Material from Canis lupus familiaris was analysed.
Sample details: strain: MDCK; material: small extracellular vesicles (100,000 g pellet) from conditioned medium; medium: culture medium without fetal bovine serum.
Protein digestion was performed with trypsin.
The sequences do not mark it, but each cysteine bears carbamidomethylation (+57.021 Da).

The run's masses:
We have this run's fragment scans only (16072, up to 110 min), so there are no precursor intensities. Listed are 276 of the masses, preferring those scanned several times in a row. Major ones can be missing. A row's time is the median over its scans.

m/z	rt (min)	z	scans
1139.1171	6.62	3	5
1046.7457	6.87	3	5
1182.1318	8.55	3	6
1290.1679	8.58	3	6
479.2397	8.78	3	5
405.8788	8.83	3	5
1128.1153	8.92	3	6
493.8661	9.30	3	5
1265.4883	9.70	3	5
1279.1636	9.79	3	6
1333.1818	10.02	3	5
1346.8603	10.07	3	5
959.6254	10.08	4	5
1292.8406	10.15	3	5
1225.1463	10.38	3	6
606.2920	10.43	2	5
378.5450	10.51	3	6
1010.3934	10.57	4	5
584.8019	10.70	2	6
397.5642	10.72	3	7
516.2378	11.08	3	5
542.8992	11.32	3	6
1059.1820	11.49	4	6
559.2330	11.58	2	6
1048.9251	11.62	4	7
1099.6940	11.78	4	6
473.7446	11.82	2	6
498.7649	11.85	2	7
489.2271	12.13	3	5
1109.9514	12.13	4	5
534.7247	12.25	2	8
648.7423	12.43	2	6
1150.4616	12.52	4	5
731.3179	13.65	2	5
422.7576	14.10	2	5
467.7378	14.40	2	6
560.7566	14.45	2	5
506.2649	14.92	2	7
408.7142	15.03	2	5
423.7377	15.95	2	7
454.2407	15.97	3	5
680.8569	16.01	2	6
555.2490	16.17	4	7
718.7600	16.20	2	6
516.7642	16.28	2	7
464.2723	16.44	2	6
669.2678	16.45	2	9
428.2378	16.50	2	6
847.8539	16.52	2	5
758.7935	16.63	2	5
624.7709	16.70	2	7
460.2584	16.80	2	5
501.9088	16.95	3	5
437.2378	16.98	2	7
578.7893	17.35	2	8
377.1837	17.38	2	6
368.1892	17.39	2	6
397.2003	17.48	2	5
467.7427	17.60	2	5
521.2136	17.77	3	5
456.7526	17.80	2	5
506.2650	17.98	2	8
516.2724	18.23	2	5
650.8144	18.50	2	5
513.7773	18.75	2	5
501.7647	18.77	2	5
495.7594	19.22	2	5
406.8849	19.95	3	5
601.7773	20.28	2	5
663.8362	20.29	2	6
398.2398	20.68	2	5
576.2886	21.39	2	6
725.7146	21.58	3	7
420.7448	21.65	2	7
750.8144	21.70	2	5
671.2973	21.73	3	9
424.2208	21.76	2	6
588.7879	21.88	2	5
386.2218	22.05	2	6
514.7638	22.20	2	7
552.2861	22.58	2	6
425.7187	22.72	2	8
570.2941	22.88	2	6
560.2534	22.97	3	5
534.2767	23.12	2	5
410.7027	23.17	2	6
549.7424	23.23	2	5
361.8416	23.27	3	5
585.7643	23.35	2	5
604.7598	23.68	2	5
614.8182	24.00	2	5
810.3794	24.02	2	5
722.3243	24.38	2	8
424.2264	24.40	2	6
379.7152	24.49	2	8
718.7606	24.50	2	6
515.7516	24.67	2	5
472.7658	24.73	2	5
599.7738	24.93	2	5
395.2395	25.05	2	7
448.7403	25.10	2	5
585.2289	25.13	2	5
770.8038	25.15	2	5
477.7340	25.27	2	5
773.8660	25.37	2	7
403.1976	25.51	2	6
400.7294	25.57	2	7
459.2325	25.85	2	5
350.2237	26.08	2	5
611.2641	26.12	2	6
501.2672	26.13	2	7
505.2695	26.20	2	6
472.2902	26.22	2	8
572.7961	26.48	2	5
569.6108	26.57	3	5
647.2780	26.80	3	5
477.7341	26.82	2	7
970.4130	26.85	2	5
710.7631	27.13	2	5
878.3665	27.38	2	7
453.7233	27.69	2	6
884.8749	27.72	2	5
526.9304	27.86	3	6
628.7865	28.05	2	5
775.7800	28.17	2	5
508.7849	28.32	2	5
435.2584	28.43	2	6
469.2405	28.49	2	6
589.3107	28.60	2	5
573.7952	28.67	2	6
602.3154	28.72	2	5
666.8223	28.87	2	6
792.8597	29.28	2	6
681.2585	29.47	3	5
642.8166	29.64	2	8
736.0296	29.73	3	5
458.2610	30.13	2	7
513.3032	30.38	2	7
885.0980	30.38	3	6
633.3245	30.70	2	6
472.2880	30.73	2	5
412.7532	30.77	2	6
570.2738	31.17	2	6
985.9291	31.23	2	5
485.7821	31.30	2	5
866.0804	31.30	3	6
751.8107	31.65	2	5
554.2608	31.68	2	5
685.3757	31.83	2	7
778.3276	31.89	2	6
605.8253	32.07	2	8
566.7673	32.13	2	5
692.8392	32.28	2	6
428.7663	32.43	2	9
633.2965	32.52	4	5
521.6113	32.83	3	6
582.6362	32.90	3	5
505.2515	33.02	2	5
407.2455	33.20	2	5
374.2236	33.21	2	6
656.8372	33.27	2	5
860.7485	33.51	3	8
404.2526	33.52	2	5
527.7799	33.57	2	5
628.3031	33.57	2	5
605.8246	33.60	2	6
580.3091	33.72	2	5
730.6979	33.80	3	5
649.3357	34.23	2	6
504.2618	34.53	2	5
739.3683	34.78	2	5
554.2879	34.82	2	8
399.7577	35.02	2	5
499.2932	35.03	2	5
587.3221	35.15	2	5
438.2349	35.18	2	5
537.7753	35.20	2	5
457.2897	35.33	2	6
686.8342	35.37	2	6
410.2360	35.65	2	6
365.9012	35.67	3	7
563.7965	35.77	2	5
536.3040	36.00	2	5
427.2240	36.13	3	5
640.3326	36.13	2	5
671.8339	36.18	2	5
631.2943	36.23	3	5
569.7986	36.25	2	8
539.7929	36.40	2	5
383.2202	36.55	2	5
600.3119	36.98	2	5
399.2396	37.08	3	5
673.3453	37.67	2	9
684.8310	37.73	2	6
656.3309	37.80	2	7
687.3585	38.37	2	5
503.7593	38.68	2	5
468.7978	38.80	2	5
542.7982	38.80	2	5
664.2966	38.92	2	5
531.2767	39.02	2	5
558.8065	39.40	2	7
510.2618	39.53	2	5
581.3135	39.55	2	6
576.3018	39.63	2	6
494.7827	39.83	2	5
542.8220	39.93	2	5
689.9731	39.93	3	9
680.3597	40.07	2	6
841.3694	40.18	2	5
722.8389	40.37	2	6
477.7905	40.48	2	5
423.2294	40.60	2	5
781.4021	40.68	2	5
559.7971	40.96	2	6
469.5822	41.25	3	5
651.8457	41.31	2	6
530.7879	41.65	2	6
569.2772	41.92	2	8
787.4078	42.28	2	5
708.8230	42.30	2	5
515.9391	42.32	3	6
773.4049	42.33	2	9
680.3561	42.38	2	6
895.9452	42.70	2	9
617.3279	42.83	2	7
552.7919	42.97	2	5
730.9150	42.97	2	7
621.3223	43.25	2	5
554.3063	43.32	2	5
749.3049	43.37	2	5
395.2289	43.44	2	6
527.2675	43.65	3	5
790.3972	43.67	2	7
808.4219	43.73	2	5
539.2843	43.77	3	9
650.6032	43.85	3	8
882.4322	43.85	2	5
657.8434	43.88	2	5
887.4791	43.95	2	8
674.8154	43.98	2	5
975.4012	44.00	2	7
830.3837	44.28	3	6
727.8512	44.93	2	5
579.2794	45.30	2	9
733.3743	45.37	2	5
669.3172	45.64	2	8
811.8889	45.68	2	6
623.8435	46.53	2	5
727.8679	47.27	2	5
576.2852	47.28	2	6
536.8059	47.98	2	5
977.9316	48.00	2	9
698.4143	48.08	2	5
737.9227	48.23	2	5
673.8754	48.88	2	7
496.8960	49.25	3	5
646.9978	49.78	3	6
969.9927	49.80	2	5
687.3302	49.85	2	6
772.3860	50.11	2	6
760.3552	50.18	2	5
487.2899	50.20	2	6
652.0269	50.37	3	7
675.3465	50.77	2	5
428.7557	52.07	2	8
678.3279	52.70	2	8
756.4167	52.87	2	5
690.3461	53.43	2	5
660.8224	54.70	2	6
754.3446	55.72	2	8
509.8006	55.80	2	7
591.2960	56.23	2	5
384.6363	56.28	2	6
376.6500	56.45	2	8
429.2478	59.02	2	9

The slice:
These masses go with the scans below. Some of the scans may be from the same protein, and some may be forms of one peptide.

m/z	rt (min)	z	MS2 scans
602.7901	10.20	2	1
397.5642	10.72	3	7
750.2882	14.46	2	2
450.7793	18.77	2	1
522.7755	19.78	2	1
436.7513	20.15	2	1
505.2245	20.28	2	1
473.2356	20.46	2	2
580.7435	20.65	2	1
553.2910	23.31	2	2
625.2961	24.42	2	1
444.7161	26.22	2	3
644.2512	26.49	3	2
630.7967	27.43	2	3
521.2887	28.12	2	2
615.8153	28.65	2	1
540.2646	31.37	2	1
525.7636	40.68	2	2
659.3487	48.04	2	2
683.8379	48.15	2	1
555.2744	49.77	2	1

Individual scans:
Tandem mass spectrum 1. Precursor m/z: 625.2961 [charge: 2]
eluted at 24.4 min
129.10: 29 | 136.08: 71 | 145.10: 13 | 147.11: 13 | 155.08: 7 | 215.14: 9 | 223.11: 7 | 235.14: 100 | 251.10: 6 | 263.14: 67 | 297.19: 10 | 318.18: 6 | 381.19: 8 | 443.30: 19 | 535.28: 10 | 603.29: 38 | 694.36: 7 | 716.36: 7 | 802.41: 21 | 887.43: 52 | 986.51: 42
Assignments: none made
Putative IDs: unassigned

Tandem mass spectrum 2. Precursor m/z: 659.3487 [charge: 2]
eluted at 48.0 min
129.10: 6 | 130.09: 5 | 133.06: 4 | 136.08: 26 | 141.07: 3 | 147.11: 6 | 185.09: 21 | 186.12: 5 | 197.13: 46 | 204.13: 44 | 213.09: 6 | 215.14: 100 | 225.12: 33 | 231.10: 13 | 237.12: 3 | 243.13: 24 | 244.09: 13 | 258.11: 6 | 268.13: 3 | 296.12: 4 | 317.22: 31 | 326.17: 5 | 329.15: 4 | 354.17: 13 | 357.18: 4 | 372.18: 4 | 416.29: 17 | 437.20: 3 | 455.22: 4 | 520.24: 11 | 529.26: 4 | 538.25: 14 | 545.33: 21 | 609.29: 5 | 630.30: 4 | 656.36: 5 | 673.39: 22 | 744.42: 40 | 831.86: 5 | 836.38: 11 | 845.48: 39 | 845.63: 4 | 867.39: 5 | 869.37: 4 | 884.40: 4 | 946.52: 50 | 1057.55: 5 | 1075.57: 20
Assignments: 129.10 y1-H2O+; 130.09 y1-NH3+; 147.11 y1+; 186.12 y2-H2O+; 204.13 y2+; 213.09 int. ET-H2O; 215.14 a2+; 225.12 b2-H2O+; 231.10 int. ET; 243.13 b2+; 258.11 int. QE; 317.22 y3+; 329.15 int. AQE; 354.17 b3-H2O+; 357.18 int. QEV; 372.18 b3+; 416.29 y4+; 455.22 b4-H2O+; 545.33 y5+; 656.36 y6-NH3+; 673.39 y6+; 744.42 y7+; 845.48 y8+; 884.40 b8-H2O+; 946.52 y9+; 1057.55 y10-H2O+; 1075.57 y10+
Putative IDs:
- ELETTAQEVLGK (confident)

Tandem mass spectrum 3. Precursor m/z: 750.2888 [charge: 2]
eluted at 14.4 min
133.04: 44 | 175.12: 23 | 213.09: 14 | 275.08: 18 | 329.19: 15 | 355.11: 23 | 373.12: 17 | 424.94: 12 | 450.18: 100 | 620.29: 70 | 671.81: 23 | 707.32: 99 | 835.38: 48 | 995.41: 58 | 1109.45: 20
Assignments: 133.04 immonium C(cam); 175.12 y1+; 213.09 b2-H2O+; 275.08 int. CN; 373.12 b3-H2O+; 450.18 y3+; 620.29 y5+; 707.32 y6+; 835.38 y7+; 995.41 y8+; 1109.45 y9+
Putative IDs:
- ETCNCQSGICDR (confident)

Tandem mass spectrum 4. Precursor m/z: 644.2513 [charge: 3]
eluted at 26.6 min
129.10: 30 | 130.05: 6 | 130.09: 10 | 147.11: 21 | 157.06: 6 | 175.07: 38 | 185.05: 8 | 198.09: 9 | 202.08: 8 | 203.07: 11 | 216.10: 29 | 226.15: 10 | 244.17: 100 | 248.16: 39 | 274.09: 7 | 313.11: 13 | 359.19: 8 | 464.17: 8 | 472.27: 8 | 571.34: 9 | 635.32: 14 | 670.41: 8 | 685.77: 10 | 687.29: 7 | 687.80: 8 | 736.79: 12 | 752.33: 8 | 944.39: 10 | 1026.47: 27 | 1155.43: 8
Assignments: none made
Putative IDs: not identified

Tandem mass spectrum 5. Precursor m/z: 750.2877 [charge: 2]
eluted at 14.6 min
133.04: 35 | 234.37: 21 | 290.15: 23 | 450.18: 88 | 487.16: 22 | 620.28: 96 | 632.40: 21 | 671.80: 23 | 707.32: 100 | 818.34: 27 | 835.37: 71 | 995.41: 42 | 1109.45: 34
Same precursor as scan 3 and at about the same time. The peaks in common include that scan's y3+, y5+, y6+, y7+, y8+ and y9+.
Assignments: 133.04 immonium C(cam); 290.15 y2+; 450.18 y3+; 487.16 b4-H2O+; 620.28 y5+; 707.32 y6+; 818.34 y7-NH3+; 835.37 y7+; 995.41 y8+; 1109.45 y9+
Putative IDs:
- ETCNCQSGICDR (confident)

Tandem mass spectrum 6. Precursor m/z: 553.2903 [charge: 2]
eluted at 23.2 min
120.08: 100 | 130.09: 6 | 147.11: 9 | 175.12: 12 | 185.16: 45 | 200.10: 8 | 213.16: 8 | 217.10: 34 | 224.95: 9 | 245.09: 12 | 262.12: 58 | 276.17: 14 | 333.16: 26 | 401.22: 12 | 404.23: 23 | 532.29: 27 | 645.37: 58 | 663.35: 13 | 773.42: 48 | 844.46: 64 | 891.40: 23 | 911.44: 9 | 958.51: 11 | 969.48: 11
Assignments: 120.08 immonium F; 175.12 y1+; 200.10 int. AQ; 245.09 b2-NH3+; 262.12 b2+; 276.17 y2+; 333.16 b3+; 404.23 y3+; 532.29 y4+; 645.37 y5+; 773.42 y6+; 844.46 y7+; 958.51 y8+
Putative IDs:
- FNAQLQQTR (confident)

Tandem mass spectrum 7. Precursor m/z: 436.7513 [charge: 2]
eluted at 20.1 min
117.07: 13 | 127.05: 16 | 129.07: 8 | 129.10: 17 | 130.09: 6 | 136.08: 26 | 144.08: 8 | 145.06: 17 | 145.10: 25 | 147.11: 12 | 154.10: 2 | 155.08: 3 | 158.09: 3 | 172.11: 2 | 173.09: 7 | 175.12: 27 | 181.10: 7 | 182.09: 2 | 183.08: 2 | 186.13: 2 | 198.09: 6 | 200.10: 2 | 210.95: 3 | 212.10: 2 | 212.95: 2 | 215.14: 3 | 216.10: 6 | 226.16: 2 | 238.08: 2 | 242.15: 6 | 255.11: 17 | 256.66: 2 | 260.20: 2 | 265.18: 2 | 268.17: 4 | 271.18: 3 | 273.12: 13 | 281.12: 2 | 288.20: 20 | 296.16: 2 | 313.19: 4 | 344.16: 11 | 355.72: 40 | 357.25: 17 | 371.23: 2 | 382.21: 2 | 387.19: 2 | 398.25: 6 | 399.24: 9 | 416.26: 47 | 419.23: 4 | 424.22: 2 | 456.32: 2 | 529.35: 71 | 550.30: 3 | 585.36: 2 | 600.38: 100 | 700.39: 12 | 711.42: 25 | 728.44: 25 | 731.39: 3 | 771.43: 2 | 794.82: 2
Assignments: 117.07 a2+; 127.05 b2-H2O+; 145.06 b2+; 158.09 y1-NH3+; 172.11 int. QA-CO; 175.12 y1+; 198.09 int. SQ-H2O; 200.10 int. QA; 216.10 int. SQ; 242.15 int. IQ; 255.11 b3-H2O+; 256.66 y4-NH3++; 265.18 y4++; 271.18 y2-NH3+; 273.12 b3+; 288.20 y2+; 313.19 int. QAI; 344.16 b4+; 398.25 y3-H2O+; 399.24 y3-NH3+; 416.26 y3+; 529.35 y4+; 600.38 y5+; 711.42 y6-NH3+; 728.44 y6+
Putative IDs:
- GSQAIQLR (confident)

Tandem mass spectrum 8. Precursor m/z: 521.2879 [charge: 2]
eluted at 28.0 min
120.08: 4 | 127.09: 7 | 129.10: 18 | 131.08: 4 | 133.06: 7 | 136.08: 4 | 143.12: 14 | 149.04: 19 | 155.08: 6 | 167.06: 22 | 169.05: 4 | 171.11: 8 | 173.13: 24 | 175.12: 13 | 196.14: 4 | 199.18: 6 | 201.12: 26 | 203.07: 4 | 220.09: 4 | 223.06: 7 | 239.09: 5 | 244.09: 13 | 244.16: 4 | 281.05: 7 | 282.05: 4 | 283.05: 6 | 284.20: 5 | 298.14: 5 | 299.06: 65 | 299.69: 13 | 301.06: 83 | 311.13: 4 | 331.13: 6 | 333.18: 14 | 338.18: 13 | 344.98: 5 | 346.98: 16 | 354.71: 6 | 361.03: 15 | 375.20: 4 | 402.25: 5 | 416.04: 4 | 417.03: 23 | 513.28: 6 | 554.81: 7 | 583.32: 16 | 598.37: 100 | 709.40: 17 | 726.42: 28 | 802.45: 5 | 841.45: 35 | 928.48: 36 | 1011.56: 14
Assignments: 173.13 a2+; 175.12 y1+; 201.12 b2+; 298.14 b3-H2O+; 299.69 y5++; 331.13 int. SDQ; 402.25 y3+; 598.37 y5+; 709.40 y6-NH3+; 726.42 y6+; 841.45 y7+; 928.48 y8+
Putative IDs:
- ISDQPVNLR (confident)

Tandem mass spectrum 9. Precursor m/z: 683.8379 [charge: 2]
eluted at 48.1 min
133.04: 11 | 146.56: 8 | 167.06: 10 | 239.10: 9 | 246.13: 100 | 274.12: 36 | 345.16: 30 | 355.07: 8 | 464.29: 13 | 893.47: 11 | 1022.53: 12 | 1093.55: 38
Assignments: 133.04 a1+; 246.13 a2+; 274.12 b2+; 345.16 b3+; 464.29 y4+; 893.47 y9+; 1022.53 y10+; 1093.55 y11+
Putative IDs:
- CLAESAGDVAFVK (fairly confident)

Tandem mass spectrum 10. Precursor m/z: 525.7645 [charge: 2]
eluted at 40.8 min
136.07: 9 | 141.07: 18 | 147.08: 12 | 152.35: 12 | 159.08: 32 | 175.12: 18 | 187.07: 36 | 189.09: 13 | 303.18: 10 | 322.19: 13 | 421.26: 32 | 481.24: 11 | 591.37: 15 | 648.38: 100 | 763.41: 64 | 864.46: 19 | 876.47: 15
Assignments: 159.08 a2+; 175.12 y1+; 187.07 b2+; 322.19 y2+; 421.26 y3+; 481.24 y9-H2O++; 591.37 y5+; 648.38 y6+; 763.41 y7+; 864.46 y8+
Putative IDs:
- ADTDGGLVFR (confident)

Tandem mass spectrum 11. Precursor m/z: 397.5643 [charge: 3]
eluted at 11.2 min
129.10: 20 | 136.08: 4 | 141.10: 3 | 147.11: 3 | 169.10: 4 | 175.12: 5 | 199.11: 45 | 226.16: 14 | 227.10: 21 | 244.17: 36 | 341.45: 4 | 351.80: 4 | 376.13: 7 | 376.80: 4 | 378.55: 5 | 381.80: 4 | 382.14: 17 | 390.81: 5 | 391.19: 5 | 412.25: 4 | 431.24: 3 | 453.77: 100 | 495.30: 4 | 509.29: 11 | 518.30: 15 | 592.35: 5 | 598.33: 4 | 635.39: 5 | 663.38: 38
Assignments: none made
Putative IDs: no confident match

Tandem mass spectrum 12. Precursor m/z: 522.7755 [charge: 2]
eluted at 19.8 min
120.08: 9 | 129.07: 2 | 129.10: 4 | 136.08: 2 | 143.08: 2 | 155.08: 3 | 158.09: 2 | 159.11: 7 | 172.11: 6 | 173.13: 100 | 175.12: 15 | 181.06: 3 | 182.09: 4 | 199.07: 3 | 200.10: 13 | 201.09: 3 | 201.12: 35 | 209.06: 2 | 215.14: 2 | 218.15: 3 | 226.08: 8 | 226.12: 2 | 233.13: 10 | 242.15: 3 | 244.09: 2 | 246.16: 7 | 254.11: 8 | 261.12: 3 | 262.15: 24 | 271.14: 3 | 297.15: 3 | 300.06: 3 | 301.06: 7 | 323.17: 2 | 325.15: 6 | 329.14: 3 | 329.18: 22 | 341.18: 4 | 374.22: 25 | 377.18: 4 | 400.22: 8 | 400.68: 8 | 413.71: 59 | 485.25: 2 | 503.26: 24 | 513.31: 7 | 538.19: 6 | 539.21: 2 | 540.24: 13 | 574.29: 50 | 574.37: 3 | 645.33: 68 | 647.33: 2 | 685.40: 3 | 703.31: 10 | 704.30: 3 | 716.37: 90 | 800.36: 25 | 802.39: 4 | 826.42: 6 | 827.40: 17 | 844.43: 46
Assignments: 143.08 int. AA; 158.09 y1-NH3+; 172.11 int. QA-CO; 173.13 a2+; 175.12 y1+; 200.10 int. QA; 201.09 int. AE; 201.12 b2+; 242.15 int. LQ; 246.16 y2+; 271.14 int. QAA; 323.17 y6++; 329.14 int. AEQ; 329.18 b3+; 374.22 y3+; 400.22 b4+; 413.71 y8-H2O++; 485.25 y4-H2O+; 503.26 y4+; 574.29 y5+; 645.33 y6+; 716.37 y7+; 826.42 y8-H2O+; 827.40 y8-NH3+; 844.43 y8+
Putative IDs:
- SLQAAAEQAR (confident)
Likely also present: ENPYYDSR (2+), giving 244.09 b2+; 262.15 y2+; 377.18 y3+; 540.24 y4+; 703.31 y5+; 800.36 y6+

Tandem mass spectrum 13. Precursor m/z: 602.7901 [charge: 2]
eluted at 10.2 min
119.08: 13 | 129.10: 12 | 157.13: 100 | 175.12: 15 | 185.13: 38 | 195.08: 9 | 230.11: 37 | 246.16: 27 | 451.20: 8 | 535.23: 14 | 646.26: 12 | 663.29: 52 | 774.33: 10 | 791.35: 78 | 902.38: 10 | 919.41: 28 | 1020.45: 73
Assignments: 157.13 a2+; 175.12 y1+; 185.13 b2+; 230.11 int. TQ; 246.16 y2+; 451.20 y7-H2O++; 535.23 y4+; 646.26 y5-NH3+; 663.29 y5+; 791.35 y6+; 902.38 y7-NH3+; 919.41 y7+; 1020.45 y8+
Putative IDs:
- AITQQQCEAR (confident)

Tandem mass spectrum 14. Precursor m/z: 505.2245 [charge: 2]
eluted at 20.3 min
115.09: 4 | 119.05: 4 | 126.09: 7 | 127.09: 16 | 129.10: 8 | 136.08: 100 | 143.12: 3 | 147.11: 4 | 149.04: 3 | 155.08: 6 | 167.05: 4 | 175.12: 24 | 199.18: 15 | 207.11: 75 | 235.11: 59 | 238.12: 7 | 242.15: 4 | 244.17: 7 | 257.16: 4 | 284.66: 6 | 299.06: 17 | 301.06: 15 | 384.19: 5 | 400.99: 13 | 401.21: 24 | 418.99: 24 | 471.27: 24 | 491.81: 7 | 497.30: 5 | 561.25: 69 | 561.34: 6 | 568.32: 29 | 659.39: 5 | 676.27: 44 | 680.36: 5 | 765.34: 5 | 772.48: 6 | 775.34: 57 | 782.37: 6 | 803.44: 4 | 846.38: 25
Assignments: 136.08 immonium Y; 175.12 y1+; 207.11 a2+; 235.11 b2+; 384.19 y3-NH3+; 401.21 y3+; 561.25 y4+; 676.27 y5+; 775.34 y6+; 846.38 y7+
Putative IDs:
- YAVDCPER (confident)

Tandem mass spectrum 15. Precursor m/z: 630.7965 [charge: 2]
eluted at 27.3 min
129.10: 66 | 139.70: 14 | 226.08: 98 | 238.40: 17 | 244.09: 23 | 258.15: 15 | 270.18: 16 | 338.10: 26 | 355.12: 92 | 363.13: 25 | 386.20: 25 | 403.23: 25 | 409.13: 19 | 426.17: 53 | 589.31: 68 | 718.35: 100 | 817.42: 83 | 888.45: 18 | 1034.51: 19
Assignments: 129.10 y1-H2O+; 226.08 b2-H2O+; 244.09 b2+; 258.15 y2-NH3+; 355.12 b3-H2O+; 386.20 y3-NH3+; 403.23 y3+; 426.17 b4-H2O+; 589.31 y4+; 718.35 y5+; 817.42 y6+; 888.45 y7+
Putative IDs:
- ENEAVEWQQK (confident)

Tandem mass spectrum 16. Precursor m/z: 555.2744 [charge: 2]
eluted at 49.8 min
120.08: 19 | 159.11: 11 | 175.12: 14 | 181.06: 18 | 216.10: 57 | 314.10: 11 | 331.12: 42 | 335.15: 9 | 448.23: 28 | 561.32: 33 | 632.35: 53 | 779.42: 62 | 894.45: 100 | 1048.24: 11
Assignments: 120.08 immonium F; 175.12 y1+; 216.10 b2+; 314.10 b3-NH3+; 331.12 b3+; 335.15 y2+; 448.23 y3+; 561.32 y4+; 632.35 y5+; 779.42 y6+; 894.45 y7+
Putative IDs:
- SQDFALLCR (confident)

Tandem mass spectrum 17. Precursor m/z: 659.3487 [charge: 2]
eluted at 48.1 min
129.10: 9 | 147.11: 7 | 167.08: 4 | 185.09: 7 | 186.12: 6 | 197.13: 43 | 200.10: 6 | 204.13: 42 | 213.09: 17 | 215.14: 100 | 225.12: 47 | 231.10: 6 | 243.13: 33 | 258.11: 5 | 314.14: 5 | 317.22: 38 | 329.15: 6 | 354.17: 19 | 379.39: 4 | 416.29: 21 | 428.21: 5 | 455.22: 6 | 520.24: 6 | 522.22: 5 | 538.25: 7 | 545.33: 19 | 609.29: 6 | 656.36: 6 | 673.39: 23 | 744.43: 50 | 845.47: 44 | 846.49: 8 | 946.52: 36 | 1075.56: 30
The same precursor as scan 2 and at about the same time. Shared peaks include scan 2's y3+, y4+, y5+, y6+, y7+, y8+, y9+ and y10+.
Assignments: 129.10 y1-H2O+; 147.11 y1+; 186.12 y2-H2O+; 200.10 int. AQ; 204.13 y2+; 213.09 int. ET-H2O; 215.14 a2+; 225.12 b2-H2O+; 231.10 int. ET; 243.13 b2+; 258.11 int. QE; 317.22 y3+; 329.15 int. AQE; 354.17 b3-H2O+; 416.29 y4+; 428.21 int. AQEV; 455.22 b4-H2O+; 545.33 y5+; 656.36 y6-NH3+; 673.39 y6+; 744.43 y7+; 845.47 y8+; 946.52 y9+; 1075.56 y10+
Putative IDs:
- ELETTAQEVLGK (confident)

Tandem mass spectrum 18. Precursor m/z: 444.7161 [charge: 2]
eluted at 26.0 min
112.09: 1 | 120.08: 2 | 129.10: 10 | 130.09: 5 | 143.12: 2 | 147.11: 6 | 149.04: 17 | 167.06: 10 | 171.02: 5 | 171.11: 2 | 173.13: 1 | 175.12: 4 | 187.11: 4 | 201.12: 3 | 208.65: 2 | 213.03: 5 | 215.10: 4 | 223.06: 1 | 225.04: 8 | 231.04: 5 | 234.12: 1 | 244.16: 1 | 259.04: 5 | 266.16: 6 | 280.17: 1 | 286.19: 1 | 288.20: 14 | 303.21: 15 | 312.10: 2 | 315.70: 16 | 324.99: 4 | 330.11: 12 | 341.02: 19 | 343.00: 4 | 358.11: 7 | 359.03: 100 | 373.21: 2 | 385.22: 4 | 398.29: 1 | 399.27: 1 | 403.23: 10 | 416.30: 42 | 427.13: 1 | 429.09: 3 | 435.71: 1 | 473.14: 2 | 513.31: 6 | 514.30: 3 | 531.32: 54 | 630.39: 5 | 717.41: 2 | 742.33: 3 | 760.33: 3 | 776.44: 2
Assignments: none made
Putative IDs: unknown

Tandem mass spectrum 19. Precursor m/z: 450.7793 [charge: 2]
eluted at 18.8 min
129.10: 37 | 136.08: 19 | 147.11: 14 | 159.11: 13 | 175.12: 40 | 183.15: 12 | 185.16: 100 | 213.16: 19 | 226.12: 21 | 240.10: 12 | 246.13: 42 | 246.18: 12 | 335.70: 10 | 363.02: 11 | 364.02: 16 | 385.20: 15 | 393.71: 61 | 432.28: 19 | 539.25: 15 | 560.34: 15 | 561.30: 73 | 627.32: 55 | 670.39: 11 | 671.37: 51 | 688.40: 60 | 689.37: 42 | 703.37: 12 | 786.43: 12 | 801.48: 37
Assignments: 129.10 y1-H2O+; 147.11 y1+; 185.16 a2+; 213.16 b2+; 246.18 y2+; 335.70 y6-H2O++; 432.28 y4+; 560.34 y5+; 670.39 y6-H2O+; 671.37 y6-NH3+; 688.40 y6+; 801.48 y7+
Putative IDs:
- VLQQSVVK (confident)

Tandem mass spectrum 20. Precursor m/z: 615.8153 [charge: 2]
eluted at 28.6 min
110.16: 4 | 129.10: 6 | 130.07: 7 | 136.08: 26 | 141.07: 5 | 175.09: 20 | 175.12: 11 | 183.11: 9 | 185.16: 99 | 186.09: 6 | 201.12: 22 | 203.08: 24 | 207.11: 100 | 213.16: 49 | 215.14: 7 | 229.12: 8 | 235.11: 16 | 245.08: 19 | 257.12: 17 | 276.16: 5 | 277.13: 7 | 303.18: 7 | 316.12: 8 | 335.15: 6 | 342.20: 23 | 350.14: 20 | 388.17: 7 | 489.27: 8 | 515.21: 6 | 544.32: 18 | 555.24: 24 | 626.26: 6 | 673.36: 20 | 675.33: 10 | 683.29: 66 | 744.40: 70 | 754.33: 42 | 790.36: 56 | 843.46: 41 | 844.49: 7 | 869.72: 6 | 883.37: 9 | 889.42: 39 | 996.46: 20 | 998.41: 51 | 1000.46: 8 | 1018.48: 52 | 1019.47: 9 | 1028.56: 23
Assignments: 175.09 a2+; 175.12 y1+; 203.08 b2+; 257.12 int. AGQ; 303.18 y2+; 388.17 b4+; 544.32 y4+; 673.36 y5+; 744.40 y6+; 843.46 y7+; 1028.56 y9+
Putative IDs:
- MAGQVAEQLQR (confident)
Likely also present: SFDEAGAGYCR (2+), giving 235.11 b2+; 335.15 y2+; 350.14 b3+; 555.24 y4+; 683.29 y6+; 754.33 y7+; 883.37 y8+; 998.41 y9+

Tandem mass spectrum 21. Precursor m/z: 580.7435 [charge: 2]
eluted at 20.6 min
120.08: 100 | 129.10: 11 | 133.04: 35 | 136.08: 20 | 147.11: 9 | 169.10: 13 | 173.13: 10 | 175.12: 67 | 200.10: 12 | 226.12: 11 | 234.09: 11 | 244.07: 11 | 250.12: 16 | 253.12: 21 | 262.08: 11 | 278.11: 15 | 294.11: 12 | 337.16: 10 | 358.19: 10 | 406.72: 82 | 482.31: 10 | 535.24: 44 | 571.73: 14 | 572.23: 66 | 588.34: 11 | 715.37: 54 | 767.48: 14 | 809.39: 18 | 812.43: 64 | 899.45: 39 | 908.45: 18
Assignments: none made
Putative IDs: no reliable match

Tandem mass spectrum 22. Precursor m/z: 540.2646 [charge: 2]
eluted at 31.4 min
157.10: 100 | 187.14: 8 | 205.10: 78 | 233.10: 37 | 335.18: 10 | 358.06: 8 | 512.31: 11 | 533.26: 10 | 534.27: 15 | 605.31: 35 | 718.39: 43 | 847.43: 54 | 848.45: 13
Assignments: 205.10 a2+; 233.10 b2+; 335.18 y3+; 534.27 y5+; 605.31 y6+; 718.39 y7+; 847.43 y8+
Putative IDs:
- TMELAAQGMK (confident)

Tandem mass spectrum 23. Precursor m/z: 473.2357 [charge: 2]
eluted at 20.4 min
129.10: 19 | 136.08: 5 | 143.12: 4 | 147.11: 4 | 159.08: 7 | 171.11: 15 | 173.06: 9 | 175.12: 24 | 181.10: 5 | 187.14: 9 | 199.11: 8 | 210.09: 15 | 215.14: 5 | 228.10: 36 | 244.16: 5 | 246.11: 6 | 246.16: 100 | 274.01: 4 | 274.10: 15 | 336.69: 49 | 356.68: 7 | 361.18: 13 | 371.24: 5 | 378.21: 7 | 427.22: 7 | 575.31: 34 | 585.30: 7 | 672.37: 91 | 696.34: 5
Assignments: 159.08 int. GT; 171.11 int. TP-CO; 173.06 b2+; 175.12 y1+; 181.10 int. TP-H2O; 187.14 int. TI-CO; 199.11 int. TP; 215.14 int. TI; 246.11 a3+; 246.16 y2+; 274.10 b3+; 336.69 y6++; 361.18 y3+; 378.21 y7-H2O++; 427.22 int. PTID; 575.31 y5+; 672.37 y6+
Putative IDs:
- DGTPTIDAR (confident)

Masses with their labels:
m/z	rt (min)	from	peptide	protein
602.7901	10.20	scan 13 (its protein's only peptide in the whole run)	AITQQQCEAR	Lysosomal alpha-glucosidase (A0A8C0M7Y5) (rests on one peptide)
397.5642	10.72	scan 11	unassigned	-
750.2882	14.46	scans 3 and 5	ETCNCQSGICDR	ESM1
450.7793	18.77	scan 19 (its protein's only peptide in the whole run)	VLQQSVVK	PDCL3 (rests on one peptide)
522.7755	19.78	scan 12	SLQAAAEQAR	LAMB3
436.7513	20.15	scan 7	GSQAIQLR	LAMB3
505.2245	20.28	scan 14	YAVDCPER	ESM1
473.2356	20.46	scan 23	DGTPTIDAR	TGFBI
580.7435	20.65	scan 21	unassigned	-
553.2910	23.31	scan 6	FNAQLQQTR	LAMB3
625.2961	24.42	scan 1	unassigned	-
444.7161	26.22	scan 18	unassigned	-
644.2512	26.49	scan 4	unassigned	-
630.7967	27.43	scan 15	ENEAVEWQQK	MSN
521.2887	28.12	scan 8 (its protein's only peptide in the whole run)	ISDQPVNLR	CXCL10 (rests on one peptide)
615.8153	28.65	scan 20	MAGQVAEQLQR	LAMB3
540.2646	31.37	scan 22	TMELAAQGMK	CHMP4A
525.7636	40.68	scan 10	ADTDGGLVFR	Melanotransferrin (A0A8C0Z790)
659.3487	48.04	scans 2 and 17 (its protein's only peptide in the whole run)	ELETTAQEVLGK	SMIM22 (rests on one peptide)
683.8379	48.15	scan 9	CLAESAGDVAFVK	Melanotransferrin (A0A8C0Z790)
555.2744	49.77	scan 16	SQDFALLCR	Melanotransferrin (A0A8C0Z790)

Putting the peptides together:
- Scans 3, 5 and 14: 2 peptides of Endothelial cell-specific molecule 1 (ESM1, A0A8C0QBA2). These scans cover residues 25-32 and 114-125 of its 184 residues.
- Scans 6, 7, 12 and 20: 4 peptides of Laminin subunit beta-3 (LAMB3, A0A8C0SZC7). These scans cover residues 831-850, 961-970 and 1136-1143 of its 1172 residues.
- Scans 9, 10 and 16: 3 peptides of Melanotransferrin (A0A8C0Z790). These scans cover residues 444-452, 479-488 and 756-768 of its 931 residues.